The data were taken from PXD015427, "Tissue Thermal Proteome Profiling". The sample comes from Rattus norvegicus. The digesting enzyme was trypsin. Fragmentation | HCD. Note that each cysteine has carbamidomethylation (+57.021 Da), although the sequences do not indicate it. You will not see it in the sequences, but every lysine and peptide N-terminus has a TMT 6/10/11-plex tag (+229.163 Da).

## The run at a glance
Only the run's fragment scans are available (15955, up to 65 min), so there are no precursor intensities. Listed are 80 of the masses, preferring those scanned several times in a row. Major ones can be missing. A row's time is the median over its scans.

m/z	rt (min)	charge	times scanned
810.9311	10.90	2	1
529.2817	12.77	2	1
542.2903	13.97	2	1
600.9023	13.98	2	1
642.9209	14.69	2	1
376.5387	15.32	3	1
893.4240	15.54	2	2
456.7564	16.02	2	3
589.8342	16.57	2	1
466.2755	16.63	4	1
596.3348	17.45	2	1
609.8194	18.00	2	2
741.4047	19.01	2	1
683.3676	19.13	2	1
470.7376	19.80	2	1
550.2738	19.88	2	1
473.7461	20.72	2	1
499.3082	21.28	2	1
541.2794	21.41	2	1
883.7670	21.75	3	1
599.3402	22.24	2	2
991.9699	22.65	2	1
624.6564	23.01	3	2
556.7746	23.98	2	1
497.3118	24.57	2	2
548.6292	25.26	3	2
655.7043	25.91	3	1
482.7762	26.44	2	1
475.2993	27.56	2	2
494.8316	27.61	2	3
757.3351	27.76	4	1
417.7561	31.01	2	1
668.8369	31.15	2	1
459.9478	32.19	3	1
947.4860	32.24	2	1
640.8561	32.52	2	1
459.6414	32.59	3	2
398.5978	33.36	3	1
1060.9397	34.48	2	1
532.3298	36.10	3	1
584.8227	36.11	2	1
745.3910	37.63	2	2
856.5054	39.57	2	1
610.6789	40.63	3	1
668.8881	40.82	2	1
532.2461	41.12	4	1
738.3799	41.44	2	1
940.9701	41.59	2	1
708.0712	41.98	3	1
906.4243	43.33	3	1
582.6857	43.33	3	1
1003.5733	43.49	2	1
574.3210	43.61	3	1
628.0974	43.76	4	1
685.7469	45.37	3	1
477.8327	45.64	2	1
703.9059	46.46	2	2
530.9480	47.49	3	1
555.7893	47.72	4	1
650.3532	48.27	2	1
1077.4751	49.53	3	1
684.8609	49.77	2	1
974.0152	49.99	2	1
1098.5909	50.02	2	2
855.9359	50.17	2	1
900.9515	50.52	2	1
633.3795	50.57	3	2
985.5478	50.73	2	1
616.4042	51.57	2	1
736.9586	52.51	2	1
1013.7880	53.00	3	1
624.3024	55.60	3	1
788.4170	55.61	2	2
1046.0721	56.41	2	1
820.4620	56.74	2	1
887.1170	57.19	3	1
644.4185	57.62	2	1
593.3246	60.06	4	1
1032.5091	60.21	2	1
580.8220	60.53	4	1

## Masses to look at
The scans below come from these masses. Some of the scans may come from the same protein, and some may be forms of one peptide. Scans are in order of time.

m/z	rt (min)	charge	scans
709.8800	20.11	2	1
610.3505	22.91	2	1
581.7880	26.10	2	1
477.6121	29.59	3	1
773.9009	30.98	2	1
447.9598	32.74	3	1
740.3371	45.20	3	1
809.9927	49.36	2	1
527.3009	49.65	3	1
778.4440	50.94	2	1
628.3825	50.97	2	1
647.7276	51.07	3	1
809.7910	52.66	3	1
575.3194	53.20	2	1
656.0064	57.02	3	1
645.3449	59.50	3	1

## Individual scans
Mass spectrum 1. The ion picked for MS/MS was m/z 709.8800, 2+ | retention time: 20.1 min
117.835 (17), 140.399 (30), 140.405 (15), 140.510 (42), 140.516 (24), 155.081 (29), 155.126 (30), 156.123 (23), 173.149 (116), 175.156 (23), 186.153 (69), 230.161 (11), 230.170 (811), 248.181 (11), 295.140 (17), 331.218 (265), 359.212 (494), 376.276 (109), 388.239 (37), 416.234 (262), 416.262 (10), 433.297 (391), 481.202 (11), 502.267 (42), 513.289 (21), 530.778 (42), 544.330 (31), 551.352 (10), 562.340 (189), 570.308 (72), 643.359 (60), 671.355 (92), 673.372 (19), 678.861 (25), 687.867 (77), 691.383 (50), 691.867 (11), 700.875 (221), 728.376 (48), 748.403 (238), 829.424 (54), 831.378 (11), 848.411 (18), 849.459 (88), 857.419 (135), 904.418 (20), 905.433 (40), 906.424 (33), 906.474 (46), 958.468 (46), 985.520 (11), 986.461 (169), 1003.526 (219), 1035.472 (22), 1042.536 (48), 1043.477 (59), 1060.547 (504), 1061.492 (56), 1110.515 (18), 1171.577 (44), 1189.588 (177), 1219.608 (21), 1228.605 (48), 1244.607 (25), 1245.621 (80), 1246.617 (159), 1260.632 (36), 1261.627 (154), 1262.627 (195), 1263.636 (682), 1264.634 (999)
Peak identities: 376.276 -> y1; 433.297 -> y2; 562.340 -> y3; 691.383 -> y4; 748.403 -> y5; 849.459 -> y6; 906.474 -> y7; 1003.526 -> y8; 502.267 -> y8++; 1060.547 -> y9; 530.778 -> y9++; 359.212 -> b1; 416.234 -> b2; 513.289 -> b3; 570.308 -> b4; 671.355 -> b5; 728.376 -> b6; 857.419 -> b7; 986.461 -> b8; 1043.477 -> b9; 544.330 -> y3-H2O; 673.372 -> y4-H2O; 985.520 -> y8-H2O; 1042.536 -> y9-H2O; 331.218 -> a1; 388.239 -> a2; 643.359 -> a5; 829.424 -> a7; 958.468 -> a8; 700.875 -> prec-H2O++; 155.081 -> internal-GP; 230.170 -> tag ion
Peptide call: EGPGTGEEGK
Match probability: 99%

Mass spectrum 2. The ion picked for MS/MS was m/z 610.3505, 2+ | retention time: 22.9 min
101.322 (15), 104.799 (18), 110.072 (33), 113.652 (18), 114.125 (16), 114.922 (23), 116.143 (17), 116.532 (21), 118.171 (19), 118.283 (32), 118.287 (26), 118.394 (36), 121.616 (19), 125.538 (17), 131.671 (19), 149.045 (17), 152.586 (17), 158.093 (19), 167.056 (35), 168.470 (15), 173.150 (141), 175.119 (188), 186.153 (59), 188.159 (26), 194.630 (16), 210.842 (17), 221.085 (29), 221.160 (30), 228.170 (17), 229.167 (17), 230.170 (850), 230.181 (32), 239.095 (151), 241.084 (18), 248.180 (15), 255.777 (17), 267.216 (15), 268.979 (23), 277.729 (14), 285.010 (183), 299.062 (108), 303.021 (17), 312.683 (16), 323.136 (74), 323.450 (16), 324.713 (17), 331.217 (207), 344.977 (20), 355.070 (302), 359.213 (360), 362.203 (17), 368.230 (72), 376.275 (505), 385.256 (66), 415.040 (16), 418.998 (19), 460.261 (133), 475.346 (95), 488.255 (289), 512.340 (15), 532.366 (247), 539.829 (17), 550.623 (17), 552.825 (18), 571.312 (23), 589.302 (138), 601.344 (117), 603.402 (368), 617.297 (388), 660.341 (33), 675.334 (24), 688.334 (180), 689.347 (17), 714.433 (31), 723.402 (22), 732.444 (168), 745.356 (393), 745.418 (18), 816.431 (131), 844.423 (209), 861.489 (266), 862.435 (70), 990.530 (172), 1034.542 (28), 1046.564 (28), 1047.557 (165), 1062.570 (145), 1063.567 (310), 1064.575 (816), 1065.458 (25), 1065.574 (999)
Peak identities: 376.275 -> y1; 475.346 -> y2; 532.366 -> y3; 603.402 -> y4; 732.444 -> y5; 861.489 -> y6; 359.213 -> b1; 488.255 -> b2; 617.297 -> b3; 688.334 -> b4; 745.356 -> b5; 844.423 -> b6; 714.433 -> y5-H2O; 331.217 -> a1; 460.261 -> a2; 589.302 -> a3; 660.341 -> a4; 816.431 -> a6; 601.344 -> prec-H2O++; 230.170 -> tag ion
Peptide call: EEEAGVK
Match probability: 99%

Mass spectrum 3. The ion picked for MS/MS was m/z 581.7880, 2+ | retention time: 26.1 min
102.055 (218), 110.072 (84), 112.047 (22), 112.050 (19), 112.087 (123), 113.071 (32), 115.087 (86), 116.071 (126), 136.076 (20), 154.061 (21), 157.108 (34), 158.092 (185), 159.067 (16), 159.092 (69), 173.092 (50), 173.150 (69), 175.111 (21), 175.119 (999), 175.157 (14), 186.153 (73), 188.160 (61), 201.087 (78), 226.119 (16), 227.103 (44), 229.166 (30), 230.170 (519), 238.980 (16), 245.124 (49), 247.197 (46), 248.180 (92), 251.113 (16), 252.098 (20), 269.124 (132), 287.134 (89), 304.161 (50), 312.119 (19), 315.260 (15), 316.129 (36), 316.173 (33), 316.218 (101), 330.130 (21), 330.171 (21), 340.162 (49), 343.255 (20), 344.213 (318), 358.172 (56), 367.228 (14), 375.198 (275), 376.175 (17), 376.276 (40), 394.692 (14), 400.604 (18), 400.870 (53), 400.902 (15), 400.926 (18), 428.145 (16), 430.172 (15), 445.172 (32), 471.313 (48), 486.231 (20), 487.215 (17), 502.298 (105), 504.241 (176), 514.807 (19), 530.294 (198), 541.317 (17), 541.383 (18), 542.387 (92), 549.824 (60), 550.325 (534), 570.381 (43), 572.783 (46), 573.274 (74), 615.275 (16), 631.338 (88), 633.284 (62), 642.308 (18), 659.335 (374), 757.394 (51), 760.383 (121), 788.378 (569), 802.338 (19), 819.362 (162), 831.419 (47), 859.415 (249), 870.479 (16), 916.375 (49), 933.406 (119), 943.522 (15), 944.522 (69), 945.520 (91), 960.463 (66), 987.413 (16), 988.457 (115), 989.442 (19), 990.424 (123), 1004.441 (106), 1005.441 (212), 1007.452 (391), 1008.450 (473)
Peak identities: 175.119 -> y1; 304.161 -> y2; 375.198 -> y3; 504.241 -> y4; 633.284 -> y5; 819.362 -> y6; 344.213 -> b1; 530.294 -> b2; 659.335 -> b3; 788.378 -> b4; 859.415 -> b5; 988.457 -> b6; 157.108 -> y1-H2O; 158.092 -> y1-NH3; 287.134 -> y2-NH3; 358.172 -> y3-NH3; 486.231 -> y4-H2O; 487.215 -> y4-NH3; 615.275 -> y5-H2O; 802.338 -> y6-NH3; 642.308 -> b3-NH3; 316.218 -> a1; 502.298 -> a2; 631.338 -> a3; 760.383 -> a4; 831.419 -> a5; 960.463 -> a6; 572.783 -> prec-H2O++; 573.274 -> prec-NH3++; 173.092 -> internal-EA-CO; 201.087 -> internal-EA; 312.119 -> internal-EEA-H2O; 316.129 -> internal-WE; 330.130 -> internal-EEA; 445.172 -> internal-WEE; 102.055 -> immonium E; 112.087 -> immonium R-NH3; 159.092 -> immonium W; 230.170 -> tag ion
Peptide call: NWEEAER
Match probability: 99%

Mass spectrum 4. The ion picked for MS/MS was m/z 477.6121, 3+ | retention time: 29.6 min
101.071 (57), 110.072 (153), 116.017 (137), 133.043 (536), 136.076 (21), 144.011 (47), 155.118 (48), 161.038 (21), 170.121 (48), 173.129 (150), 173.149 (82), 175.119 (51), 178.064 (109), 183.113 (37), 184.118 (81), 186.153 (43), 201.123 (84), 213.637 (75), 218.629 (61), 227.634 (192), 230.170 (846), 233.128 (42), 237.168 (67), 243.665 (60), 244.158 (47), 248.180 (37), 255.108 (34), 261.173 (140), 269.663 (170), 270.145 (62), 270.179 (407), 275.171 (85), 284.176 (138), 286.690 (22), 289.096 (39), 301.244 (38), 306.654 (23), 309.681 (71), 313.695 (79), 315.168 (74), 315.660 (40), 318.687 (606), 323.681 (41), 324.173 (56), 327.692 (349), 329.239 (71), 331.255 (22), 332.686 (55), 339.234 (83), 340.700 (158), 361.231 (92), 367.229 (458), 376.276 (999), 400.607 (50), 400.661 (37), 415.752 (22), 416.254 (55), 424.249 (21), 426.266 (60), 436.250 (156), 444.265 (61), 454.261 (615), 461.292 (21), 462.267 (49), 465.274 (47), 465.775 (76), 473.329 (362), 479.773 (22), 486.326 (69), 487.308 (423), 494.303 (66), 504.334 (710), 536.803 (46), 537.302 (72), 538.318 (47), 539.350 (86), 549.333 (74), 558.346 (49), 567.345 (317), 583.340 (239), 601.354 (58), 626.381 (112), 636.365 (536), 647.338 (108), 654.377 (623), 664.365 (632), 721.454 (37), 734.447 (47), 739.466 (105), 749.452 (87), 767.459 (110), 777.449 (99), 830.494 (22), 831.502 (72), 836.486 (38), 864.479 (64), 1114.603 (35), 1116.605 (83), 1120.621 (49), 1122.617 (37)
Peak identities: 376.276 -> y1; 504.334 -> y2; 664.365 -> y3; 332.686 -> y3++; 777.449 -> y4; 864.479 -> y5; 367.229 -> b1; 184.118 -> b1++; 454.261 -> b2; 227.634 -> b2++; 567.345 -> b3; 284.176 -> b3++; 654.377 -> b4; 327.692 -> b4++; 767.459 -> b5; 486.326 -> y2-H2O; 487.308 -> y2-NH3; 244.158 -> y2-NH3++; 647.338 -> y3-NH3; 324.173 -> y3-NH3++; 436.250 -> b2-H2O; 218.629 -> b2-H2O++; 549.333 -> b3-H2O; 275.171 -> b3-H2O++; 636.365 -> b4-H2O; 318.687 -> b4-H2O++; 749.452 -> b5-H2O; 339.234 -> a1; 426.266 -> a2; 539.350 -> a3; 626.381 -> a4; 739.466 -> a5; 173.129 -> internal-SL-CO; 183.113 -> internal-SL-H2O; 201.123 -> internal-SL; 289.096 -> internal-CQ; 101.071 -> immonium Q; 110.072 -> immonium H; 133.043 -> immonium C(cam); 230.170 -> tag ion
Peptide call: HSLSLCQK
Match probability: 99%

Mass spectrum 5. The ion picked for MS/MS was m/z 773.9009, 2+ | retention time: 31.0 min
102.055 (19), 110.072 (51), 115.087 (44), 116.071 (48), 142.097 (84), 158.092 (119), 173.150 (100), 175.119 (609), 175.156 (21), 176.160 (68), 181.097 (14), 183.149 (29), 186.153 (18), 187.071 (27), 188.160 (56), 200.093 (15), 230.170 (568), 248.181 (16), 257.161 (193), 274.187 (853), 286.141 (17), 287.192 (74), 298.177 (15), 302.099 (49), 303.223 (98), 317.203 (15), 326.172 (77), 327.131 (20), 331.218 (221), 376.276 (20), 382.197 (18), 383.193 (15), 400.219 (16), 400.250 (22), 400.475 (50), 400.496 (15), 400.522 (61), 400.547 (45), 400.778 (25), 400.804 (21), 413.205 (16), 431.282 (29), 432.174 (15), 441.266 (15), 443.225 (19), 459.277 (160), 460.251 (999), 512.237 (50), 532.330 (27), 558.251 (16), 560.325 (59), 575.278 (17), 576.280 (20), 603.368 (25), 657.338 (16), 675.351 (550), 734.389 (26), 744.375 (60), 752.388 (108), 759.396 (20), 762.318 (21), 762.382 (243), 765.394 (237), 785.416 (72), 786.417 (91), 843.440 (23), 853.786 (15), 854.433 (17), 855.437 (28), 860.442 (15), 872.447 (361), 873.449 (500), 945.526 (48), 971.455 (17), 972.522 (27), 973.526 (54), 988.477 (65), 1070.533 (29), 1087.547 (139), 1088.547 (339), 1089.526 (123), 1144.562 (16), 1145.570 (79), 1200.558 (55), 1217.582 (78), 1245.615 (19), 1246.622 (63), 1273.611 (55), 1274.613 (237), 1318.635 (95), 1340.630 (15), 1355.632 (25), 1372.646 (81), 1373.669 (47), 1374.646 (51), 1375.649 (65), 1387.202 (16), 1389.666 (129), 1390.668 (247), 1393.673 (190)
Peak identities: 175.119 -> y1; 274.187 -> y2; 460.251 -> y4; 575.278 -> y5; 785.416 -> y7; 872.447 -> y8; 331.218 -> b1; 459.277 -> b2; 560.325 -> b3; 675.351 -> b4; 762.382 -> b5; 972.522 -> b7; 1087.547 -> b8; 1144.562 -> b9; 1273.611 -> b10; 158.092 -> y1-NH3; 257.161 -> y2-NH3; 443.225 -> y4-NH3; 558.251 -> y5-NH3; 854.433 -> y8-H2O; 441.266 -> b2-H2O; 657.338 -> b4-H2O; 744.375 -> b5-H2O; 303.223 -> a1; 431.282 -> a2; 532.330 -> a3; 734.389 -> a5; 1245.615 -> a10; 187.071 -> internal-GE; 286.141 -> internal-LN(+0.98)G; 298.177 -> internal-SPL; 302.099 -> internal-N(+0.98)GE; 326.172 -> internal-PLN(+0.98); 383.193 -> internal-PLN(+0.98)G; 413.205 -> internal-DSPL; 432.174 -> internal-QTDS; 512.237 -> internal-PLN(+0.98)GE; 102.055 -> immonium E; 230.170 -> tag ion
Peptide call: TQTDSPLN(+0.98)GEVR
Match probability: 99%

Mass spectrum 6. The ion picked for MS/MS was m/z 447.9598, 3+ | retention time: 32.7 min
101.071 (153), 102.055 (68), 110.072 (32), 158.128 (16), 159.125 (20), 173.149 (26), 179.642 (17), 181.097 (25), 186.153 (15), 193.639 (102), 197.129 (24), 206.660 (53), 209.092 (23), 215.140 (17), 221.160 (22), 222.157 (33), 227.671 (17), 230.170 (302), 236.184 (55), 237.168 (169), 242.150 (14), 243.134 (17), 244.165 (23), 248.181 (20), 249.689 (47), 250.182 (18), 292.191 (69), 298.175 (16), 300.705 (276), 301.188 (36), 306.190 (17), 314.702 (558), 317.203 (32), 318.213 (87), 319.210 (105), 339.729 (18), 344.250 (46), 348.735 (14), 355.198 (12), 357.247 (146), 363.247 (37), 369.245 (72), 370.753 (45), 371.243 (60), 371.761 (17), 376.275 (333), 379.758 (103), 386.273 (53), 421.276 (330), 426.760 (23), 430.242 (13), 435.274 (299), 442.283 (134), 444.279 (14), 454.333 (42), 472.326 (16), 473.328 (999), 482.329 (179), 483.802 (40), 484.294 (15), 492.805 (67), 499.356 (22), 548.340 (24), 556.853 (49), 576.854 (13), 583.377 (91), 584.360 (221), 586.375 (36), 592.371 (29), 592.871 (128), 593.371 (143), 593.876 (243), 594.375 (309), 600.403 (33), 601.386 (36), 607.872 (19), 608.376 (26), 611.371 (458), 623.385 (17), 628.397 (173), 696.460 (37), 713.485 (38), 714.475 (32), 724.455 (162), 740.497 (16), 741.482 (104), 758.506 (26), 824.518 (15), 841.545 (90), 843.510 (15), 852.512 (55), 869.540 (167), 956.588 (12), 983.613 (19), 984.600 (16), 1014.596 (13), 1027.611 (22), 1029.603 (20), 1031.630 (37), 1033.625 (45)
Peak identities: 376.275 -> y1; 473.328 -> y2; 237.168 -> y2++; 601.386 -> y3; 714.475 -> y4; 843.510 -> y5; 956.588 -> y6; 386.273 -> b1; 193.639 -> b1++; 499.356 -> b2; 250.182 -> b2++; 628.397 -> b3; 314.702 -> b3++; 741.482 -> b4; 371.243 -> b4++; 869.540 -> b5; 435.274 -> b5++; 483.802 -> b6++; 583.377 -> y3-H2O; 584.360 -> y3-NH3; 696.460 -> y4-H2O; 482.329 -> b2-NH3; 611.371 -> b3-NH3; 306.190 -> b3-NH3++; 724.455 -> b4-NH3; 852.512 -> b5-NH3; 426.760 -> b5-NH3++; 600.403 -> a3; 713.485 -> a4; 841.545 -> a5; 442.283 -> prec-NH3+++; 215.140 -> internal-IE-CO; 242.150 -> internal-IQ; 243.134 -> internal-IE; 101.071 -> immonium Q; 102.055 -> immonium E; 230.170 -> tag ion
Peptide call: RIEIQPK
Match probability: 99%

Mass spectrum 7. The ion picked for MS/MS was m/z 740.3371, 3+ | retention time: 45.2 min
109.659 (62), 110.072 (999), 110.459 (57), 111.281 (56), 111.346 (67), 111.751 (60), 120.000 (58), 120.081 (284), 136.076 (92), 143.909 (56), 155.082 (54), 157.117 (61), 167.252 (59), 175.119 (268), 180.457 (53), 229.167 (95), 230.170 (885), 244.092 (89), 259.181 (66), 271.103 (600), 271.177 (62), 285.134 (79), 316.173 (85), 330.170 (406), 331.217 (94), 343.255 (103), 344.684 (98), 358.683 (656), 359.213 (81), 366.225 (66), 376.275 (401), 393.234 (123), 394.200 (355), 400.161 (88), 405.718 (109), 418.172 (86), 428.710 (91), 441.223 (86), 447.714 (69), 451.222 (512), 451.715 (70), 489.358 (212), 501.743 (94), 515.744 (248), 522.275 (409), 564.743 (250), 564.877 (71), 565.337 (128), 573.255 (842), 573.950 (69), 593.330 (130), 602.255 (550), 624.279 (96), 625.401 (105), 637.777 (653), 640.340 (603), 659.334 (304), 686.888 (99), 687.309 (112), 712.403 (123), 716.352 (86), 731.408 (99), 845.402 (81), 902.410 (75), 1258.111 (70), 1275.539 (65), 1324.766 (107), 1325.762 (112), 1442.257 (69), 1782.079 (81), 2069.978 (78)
Peak identities: 271.103 -> y2; 418.172 -> y3; 602.255 -> y5; 393.234 -> b1; 522.275 -> b2; 659.334 -> b3; 330.170 -> b3++; 716.352 -> b4; 358.683 -> b4++; 394.200 -> b5++; 451.222 -> b6++; 515.744 -> b7++; 573.255 -> b8++; 637.777 -> b9++; 687.309 -> b10++; 400.161 -> y3-H2O; 564.743 -> b8-NH3++; 244.092 -> internal-NE; 285.134 -> internal-FH; 110.072 -> immonium H; 120.081 -> immonium F; 136.076 -> immonium Y; 230.170 -> tag ion
Peptide call: YEHGANEDEVMLPSFHD
Match probability: 99%

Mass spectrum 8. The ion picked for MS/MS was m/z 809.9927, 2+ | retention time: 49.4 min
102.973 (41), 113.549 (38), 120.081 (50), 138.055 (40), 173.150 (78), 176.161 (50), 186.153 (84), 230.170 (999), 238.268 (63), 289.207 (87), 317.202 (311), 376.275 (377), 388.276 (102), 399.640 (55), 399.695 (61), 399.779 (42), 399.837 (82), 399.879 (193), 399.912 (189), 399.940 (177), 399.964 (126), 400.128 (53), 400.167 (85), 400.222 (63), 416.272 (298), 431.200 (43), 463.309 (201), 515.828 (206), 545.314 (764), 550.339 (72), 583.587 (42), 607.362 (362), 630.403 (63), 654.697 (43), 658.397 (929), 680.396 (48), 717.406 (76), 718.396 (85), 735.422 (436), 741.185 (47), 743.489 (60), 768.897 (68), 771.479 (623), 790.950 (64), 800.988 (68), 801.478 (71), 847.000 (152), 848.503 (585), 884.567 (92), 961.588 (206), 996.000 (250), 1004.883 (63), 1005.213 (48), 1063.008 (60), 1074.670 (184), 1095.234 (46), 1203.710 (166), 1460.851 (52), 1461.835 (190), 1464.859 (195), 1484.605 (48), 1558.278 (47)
Peak identities: 376.275 -> y1; 463.309 -> y2; 550.339 -> y3; 607.362 -> y4; 735.422 -> y5; 848.503 -> y6; 961.588 -> y7; 1074.670 -> y8; 1203.710 -> y9; 317.202 -> b1; 416.272 -> b2; 545.314 -> b3; 658.397 -> b4; 771.479 -> b5; 884.567 -> b6; 717.406 -> y5-H2O; 718.396 -> y5-NH3; 289.207 -> a1; 388.276 -> a2; 630.403 -> a4; 743.489 -> a5; 800.988 -> prec-H2O++; 801.478 -> prec-NH3++; 230.170 -> tag ion
Peptide call: SVELIIQGSSK
Match probability: 99%

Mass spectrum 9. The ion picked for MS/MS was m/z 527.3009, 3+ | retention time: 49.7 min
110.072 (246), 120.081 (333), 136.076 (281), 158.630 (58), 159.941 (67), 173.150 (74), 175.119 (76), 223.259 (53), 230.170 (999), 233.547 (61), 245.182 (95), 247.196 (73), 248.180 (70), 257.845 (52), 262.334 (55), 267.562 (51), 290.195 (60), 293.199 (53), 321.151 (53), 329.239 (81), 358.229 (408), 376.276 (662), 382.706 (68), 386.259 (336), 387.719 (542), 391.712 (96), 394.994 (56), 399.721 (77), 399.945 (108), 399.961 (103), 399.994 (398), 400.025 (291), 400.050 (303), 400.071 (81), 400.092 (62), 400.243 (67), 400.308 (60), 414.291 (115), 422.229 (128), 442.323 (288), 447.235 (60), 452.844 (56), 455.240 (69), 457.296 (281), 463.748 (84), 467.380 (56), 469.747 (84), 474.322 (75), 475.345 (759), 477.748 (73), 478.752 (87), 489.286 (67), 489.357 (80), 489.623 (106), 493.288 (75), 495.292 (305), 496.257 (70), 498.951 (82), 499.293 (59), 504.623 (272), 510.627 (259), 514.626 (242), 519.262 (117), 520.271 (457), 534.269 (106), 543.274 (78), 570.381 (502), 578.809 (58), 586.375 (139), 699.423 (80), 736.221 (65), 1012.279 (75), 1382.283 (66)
Peak identities: no ion series assigned
Peptide call: none found

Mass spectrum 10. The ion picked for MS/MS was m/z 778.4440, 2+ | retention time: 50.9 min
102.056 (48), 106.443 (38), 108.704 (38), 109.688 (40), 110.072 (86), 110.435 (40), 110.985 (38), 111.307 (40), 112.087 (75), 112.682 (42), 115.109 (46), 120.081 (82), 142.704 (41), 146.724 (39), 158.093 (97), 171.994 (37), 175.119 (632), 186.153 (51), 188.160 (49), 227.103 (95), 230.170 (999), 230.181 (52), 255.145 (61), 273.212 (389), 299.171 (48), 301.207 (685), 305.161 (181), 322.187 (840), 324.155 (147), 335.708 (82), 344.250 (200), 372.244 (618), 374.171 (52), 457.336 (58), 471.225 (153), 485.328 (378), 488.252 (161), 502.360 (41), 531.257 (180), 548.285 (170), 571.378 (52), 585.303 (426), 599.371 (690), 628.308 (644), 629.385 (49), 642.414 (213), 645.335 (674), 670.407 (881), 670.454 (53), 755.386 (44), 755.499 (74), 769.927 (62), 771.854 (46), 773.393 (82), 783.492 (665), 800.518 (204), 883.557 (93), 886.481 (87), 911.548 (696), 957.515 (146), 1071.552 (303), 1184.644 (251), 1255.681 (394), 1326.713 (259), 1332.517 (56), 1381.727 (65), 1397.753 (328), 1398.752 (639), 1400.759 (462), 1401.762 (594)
Peak identities: 175.119 -> y1; 322.187 -> y2; 548.285 -> y4; 645.335 -> y5; 773.393 -> y6; 886.481 -> y7; 957.515 -> y8; 1071.552 -> y9; 1184.644 -> y10; 1255.681 -> y11; 301.207 -> b1; 372.244 -> b2; 485.328 -> b3; 599.371 -> b4; 670.407 -> b5; 783.492 -> b6; 911.548 -> b7; 158.093 -> y1-NH3; 305.161 -> y2-NH3; 531.257 -> y4-NH3; 628.308 -> y5-NH3; 755.386 -> y6-H2O; 273.212 -> a1; 344.250 -> a2; 457.336 -> a3; 571.378 -> a4; 642.414 -> a5; 755.499 -> a6; 883.557 -> a7; 769.927 -> prec-NH3++; 227.103 -> internal-PE; 299.171 -> internal-ALN; 324.155 -> internal-PPE; 374.171 -> internal-PEF; 471.225 -> internal-PPEF; 102.056 -> immonium E; 112.087 -> immonium R-NH3; 120.081 -> immonium F; 230.170 -> tag ion
Peptide call: AALNALQPPEFR
Match probability: 99%

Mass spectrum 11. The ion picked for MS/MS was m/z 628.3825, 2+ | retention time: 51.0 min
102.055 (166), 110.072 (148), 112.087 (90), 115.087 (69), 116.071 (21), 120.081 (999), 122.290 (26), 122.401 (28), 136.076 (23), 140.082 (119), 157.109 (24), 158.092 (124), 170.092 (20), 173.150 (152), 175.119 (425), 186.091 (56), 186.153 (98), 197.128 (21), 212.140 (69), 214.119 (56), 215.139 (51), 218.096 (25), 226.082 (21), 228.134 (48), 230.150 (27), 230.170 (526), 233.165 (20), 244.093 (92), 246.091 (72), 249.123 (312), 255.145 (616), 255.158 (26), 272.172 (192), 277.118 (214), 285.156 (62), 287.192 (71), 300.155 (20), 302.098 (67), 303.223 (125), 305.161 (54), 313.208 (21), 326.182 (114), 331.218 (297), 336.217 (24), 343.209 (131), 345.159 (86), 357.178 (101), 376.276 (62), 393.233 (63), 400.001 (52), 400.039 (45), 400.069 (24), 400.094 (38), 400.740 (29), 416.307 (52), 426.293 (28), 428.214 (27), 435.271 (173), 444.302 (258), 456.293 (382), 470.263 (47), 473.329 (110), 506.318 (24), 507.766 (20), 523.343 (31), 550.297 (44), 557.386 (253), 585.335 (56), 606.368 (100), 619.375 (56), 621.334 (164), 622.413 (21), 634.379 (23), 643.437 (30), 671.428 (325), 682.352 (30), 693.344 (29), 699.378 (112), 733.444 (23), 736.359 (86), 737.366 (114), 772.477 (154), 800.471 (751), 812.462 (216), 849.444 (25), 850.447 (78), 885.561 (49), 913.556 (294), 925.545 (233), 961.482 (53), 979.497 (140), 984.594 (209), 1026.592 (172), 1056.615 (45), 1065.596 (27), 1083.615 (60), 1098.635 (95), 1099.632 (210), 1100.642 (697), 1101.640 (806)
Peak identities: 175.119 -> y1; 272.172 -> y2; 343.209 -> y3; 456.293 -> y4; 585.335 -> y5; 699.378 -> y6; 812.462 -> y7; 925.545 -> y8; 331.218 -> b1; 444.302 -> b2; 557.386 -> b3; 671.428 -> b4; 800.471 -> b5; 913.556 -> b6; 984.594 -> b7; 157.109 -> y1-H2O; 158.092 -> y1-NH3; 255.145 -> y2-NH3; 326.182 -> y3-NH3; 682.352 -> y6-NH3; 426.293 -> b2-H2O; 303.223 -> a1; 416.307 -> a2; 643.437 -> a4; 772.477 -> a5; 885.561 -> a6; 619.375 -> prec-H2O++; 357.178 -> internal-LNE; 428.214 -> internal-NELA; 470.263 -> internal-ILNE; 102.055 -> immonium E; 112.087 -> immonium R-NH3; 230.170 -> tag ion
Peptide call: TILNELAPR
Match probability: 99%

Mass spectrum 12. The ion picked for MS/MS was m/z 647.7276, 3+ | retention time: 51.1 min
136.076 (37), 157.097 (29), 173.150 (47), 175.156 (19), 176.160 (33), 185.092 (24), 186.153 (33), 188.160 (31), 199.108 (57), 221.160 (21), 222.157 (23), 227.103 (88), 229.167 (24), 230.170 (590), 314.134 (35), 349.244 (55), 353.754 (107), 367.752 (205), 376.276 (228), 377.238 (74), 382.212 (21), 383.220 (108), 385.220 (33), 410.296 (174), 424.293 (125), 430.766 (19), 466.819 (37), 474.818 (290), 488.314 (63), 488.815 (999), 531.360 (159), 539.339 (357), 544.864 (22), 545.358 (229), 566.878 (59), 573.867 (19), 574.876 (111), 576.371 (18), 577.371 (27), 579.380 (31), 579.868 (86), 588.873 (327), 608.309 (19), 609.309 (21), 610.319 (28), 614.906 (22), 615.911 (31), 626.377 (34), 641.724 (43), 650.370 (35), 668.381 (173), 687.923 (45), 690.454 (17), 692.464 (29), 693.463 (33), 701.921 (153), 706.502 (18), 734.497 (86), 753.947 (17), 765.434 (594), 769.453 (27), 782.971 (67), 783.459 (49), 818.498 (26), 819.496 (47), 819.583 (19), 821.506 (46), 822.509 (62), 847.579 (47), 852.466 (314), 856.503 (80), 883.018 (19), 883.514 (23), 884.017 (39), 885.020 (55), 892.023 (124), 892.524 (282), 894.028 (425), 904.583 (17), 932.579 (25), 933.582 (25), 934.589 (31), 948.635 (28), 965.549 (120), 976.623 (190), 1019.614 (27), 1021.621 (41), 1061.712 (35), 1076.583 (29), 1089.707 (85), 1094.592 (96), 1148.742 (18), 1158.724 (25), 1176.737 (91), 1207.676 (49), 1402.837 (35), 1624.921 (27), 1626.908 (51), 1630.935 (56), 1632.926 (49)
Peak identities: 376.276 -> y1; 539.339 -> y2; 668.381 -> y3; 765.434 -> y4; 383.220 -> y4++; 852.466 -> y5; 965.549 -> y6; 1094.592 -> y7; 1207.676 -> y8; 782.971 -> y9++; 377.238 -> b1; 734.497 -> b2; 367.752 -> b2++; 847.579 -> b3; 424.293 -> b3++; 976.623 -> b4; 488.815 -> b4++; 1089.707 -> b5; 545.358 -> b5++; 1176.737 -> b6; 588.873 -> b6++; 1402.837 -> b8; 701.921 -> b8++; 783.459 -> b9++; 650.370 -> y3-H2O; 1076.583 -> y7-H2O; 1158.724 -> b6-H2O; 579.868 -> b6-H2O++; 349.244 -> a1; 706.502 -> a2; 819.583 -> a3; 1061.712 -> a5; 1148.742 -> a6; 641.724 -> prec-H2O+++; 157.097 -> internal-SP-CO; 185.092 -> internal-SP; 199.108 -> internal-PE-CO; 227.103 -> internal-PE; 314.134 -> internal-SPE; 136.076 -> immonium Y; 230.170 -> tag ion
Peptide call: FKIEISPEYK
Match probability: 99%

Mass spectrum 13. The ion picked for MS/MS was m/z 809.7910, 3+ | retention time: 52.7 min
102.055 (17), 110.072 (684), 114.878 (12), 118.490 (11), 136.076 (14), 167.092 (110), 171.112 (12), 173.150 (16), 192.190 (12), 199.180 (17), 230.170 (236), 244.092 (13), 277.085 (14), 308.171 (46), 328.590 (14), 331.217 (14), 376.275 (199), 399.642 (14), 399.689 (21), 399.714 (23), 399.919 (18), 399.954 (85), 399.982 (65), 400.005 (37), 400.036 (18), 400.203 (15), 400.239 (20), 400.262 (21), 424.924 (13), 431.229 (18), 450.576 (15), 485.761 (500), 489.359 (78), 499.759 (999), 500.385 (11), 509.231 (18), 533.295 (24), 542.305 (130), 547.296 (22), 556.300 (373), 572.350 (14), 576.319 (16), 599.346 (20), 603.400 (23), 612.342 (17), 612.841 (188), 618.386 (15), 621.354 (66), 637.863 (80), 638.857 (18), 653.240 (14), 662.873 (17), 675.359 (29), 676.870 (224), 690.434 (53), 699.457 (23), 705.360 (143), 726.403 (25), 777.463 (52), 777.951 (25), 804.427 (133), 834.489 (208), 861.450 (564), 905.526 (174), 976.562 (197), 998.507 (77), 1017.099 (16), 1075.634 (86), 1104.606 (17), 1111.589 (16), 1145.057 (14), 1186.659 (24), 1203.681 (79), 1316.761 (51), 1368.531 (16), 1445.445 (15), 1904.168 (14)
Peak identities: 376.275 -> y1; 489.359 -> y2; 603.400 -> y3; 690.434 -> y4; 777.463 -> y5; 834.489 -> y6; 905.526 -> y7; 976.562 -> y8; 1075.634 -> y9; 1203.681 -> y10; 1316.761 -> y11; 331.217 -> b1; 576.319 -> b4; 705.360 -> b5; 804.427 -> b6; 861.450 -> b7; 998.507 -> b8; 499.759 -> b8++; 1111.589 -> b9; 556.300 -> b9++; 612.841 -> b10++; 676.870 -> b11++; 726.403 -> b12++; 1186.659 -> y10-NH3; 547.296 -> b9-H2O++; 171.112 -> internal-VA; 308.171 -> internal-GHL; 102.055 -> immonium E; 110.072 -> immonium H; 230.170 -> tag ion
Peptide call: TGSTEVGHLIQVAAGSSNLK
Match probability: 99%

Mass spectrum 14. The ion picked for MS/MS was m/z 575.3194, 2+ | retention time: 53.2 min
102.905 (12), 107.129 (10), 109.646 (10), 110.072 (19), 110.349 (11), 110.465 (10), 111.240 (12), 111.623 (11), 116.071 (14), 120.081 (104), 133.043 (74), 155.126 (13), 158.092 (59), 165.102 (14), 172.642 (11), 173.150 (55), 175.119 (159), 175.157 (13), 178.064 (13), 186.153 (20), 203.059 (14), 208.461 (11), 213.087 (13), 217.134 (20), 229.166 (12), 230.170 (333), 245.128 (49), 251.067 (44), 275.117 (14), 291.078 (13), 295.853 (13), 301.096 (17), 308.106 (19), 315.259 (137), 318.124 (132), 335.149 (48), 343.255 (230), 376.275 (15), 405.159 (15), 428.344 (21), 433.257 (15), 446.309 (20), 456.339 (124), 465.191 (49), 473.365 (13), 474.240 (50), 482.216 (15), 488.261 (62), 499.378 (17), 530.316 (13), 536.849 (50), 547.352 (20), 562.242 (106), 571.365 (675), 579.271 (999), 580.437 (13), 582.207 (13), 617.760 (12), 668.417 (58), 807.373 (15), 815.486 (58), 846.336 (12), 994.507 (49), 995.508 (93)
Peak identities: 175.119 -> y1; 335.149 -> y2; 482.216 -> y3; 579.271 -> y4; 807.373 -> y6; 343.255 -> b1; 456.339 -> b2; 571.365 -> b3; 668.417 -> b4; 815.486 -> b5; 158.092 -> y1-NH3; 318.124 -> y2-NH3; 465.191 -> y3-NH3; 562.242 -> y4-NH3; 315.259 -> a1; 428.344 -> a2; 213.087 -> internal-DP; 217.134 -> internal-PF-CO; 245.128 -> internal-PF; 308.106 -> internal-FC; 405.159 -> internal-PFC; 120.081 -> immonium F; 133.043 -> immonium C(cam); 230.170 -> tag ion
Peptide call: LIDPFCR
Match probability: 99%

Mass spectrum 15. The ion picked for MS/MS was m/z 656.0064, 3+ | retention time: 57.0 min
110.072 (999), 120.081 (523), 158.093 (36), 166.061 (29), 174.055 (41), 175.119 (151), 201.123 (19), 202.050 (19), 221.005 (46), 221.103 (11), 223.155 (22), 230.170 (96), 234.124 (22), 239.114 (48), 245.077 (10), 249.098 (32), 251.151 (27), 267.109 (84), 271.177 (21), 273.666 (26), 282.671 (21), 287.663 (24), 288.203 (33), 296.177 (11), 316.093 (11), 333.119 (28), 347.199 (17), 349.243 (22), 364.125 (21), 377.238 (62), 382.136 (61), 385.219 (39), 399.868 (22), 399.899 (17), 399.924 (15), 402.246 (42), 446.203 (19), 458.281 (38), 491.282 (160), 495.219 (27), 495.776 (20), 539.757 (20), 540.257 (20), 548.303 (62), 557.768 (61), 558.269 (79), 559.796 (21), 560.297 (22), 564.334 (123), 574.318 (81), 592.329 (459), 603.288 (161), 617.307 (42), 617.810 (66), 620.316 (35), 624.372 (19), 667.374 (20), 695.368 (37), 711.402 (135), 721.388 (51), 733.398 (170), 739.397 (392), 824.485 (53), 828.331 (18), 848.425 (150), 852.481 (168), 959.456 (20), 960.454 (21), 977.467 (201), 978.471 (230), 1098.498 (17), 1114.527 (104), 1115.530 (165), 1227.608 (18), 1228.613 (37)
Peak identities: 175.119 -> y1; 288.203 -> y2; 402.246 -> y3; 620.316 -> y4; 733.398 -> y5; 848.425 -> y6; 977.467 -> y7; 1114.527 -> y8; 557.768 -> y8++; 1227.608 -> y9; 377.238 -> b1; 491.282 -> b2; 592.329 -> b3; 739.397 -> b4; 852.481 -> b5; 559.796 -> b7++; 617.307 -> b8++; 158.093 -> y1-NH3; 271.177 -> y2-NH3; 385.219 -> y3-NH3; 603.288 -> y4-NH3; 959.456 -> y7-H2O; 574.318 -> b3-H2O; 721.388 -> b4-H2O; 349.243 -> a1; 564.334 -> a3; 711.402 -> a4; 824.485 -> a5; 223.155 -> internal-IH-CO; 239.114 -> internal-HE-CO; 245.077 -> internal-ED; 249.098 -> internal-HE-H2O; 251.151 -> internal-IH; 267.109 -> internal-HE; 333.119 -> internal-W(+31.99)N; 364.125 -> internal-HED-H2O; 382.136 -> internal-HED; 446.203 -> internal-IW(+31.99)N; 495.219 -> internal-IHED; 110.072 -> immonium H; 120.081 -> immonium F; 230.170 -> tag ion; 558.269 -> y8++ iso1; 560.297 -> b7++ iso1; 960.454 -> y7-H2O iso1; 978.471 -> y7 iso1
Peptide call: FNTFIHEDIW(+31.99)NIR
Match probability: 90%

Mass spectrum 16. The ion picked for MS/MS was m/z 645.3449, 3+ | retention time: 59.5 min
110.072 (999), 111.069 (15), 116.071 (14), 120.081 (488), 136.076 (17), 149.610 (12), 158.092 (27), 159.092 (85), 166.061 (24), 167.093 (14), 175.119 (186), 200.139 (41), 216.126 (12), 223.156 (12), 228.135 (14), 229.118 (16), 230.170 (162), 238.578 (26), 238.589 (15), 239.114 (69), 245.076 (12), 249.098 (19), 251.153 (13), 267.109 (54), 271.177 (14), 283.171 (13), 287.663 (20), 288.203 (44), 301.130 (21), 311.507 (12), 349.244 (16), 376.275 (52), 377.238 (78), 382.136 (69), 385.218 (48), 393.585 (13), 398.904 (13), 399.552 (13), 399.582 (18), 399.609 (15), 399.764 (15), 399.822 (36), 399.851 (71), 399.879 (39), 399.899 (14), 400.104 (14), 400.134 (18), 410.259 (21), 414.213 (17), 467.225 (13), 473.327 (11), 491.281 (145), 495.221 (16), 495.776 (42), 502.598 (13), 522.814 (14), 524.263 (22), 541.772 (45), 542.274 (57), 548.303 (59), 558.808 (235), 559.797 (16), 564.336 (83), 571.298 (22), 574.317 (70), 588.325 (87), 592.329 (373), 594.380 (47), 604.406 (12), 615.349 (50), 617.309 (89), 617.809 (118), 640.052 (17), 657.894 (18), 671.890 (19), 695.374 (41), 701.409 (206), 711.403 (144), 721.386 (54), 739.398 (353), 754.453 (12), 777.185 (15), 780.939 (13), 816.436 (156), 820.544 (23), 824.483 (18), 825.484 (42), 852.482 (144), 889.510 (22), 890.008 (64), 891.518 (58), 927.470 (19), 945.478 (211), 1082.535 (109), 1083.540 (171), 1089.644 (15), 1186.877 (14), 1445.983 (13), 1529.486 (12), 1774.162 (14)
Compared with scan 15, the neutral mass is about 31.98 Da lighter. Shared peaks include that scan's b2, b3, b4, b5, b7++, b8++, y1 and y2. Shifted by that mass: that scan's y4 to 588.325, y5 to 701.409, y6 to 816.436, y7 to 945.478, y8 to 1082.535.
Peak identities: 175.119 -> y1; 288.203 -> y2; 588.325 -> y4; 701.409 -> y5; 816.436 -> y6; 945.478 -> y7; 1082.535 -> y8; 541.772 -> y8++; 377.238 -> b1; 491.281 -> b2; 592.329 -> b3; 739.398 -> b4; 852.482 -> b5; 559.797 -> b7++; 617.309 -> b8++; 158.092 -> y1-NH3; 271.177 -> y2-NH3; 385.218 -> y3-NH3; 571.298 -> y4-NH3; 927.470 -> y7-H2O; 574.317 -> b3-H2O; 721.386 -> b4-H2O; 349.244 -> a1; 564.336 -> a3; 711.403 -> a4; 824.483 -> a5; 200.139 -> internal-NI-CO; 223.156 -> internal-IH-CO; 228.135 -> internal-NI; 229.118 -> internal-DI; 239.114 -> internal-HE-CO; 245.076 -> internal-ED; 249.098 -> internal-HE-H2O; 251.153 -> internal-IH; 267.109 -> internal-HE; 301.130 -> internal-WN; 382.136 -> internal-HED; 414.213 -> internal-IWN; 495.221 -> internal-IHED; 110.072 -> immonium H; 120.081 -> immonium F; 159.092 -> immonium W; 230.170 -> tag ion; 542.274 -> y8++ iso1; 617.809 -> b8++ iso1
Peptide call: FNTFIHEDIWNIR
Match probability: 99%

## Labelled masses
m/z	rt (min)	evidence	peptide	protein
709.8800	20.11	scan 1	EGPGTGEEGK	Exoc8
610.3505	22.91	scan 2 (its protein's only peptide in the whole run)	EEEAGVK	Arhgap24 (rests on one peptide)
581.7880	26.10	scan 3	NWEEAER	Ly75
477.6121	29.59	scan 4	HSLSLCQK	Ly75
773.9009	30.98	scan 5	TQTDSPLN(+0.98)GEVR	Vcam1
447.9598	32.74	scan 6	RIEIQPK	Copb2
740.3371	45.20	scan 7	YEHGANEDEVMLPSFHD	Ly75
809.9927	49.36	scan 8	SVELIIQGSSK	Vcam1
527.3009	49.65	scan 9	unlabelled	-
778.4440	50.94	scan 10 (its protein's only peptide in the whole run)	AALNALQPPEFR	Vma21 (rests on one peptide)
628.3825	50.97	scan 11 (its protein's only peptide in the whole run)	TILNELAPR	Commd2 (rests on one peptide)
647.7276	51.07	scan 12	FKIEISPEYK	Vcam1
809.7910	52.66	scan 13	TGSTEVGHLIQVAAGSSNLK	Aldh2
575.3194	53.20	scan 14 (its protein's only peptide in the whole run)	LIDPFCR	Rrp1b (rests on one peptide)
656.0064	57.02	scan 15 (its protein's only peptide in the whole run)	FNTFIHEDIW(+31.99)NIR	Rnase4 (rests on one peptide)
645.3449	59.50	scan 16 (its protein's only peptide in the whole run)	FNTFIHEDIWNIR	Rnase4 (rests on one peptide)

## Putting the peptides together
- Scans 3, 4 and 7: 3 peptides of Lymphocyte antigen 75 (Ly75, D3ZQK8). These scans cover residues 667-673, 1081-1088 and 1703-1719 of its 1719 residues.
- Scans 5, 8 and 12: 3 peptides of Vascular cell adhesion protein 1 (Vcam1, P29534). These scans cover residues 25-34, 349-360 and 591-601 of its 739 residues.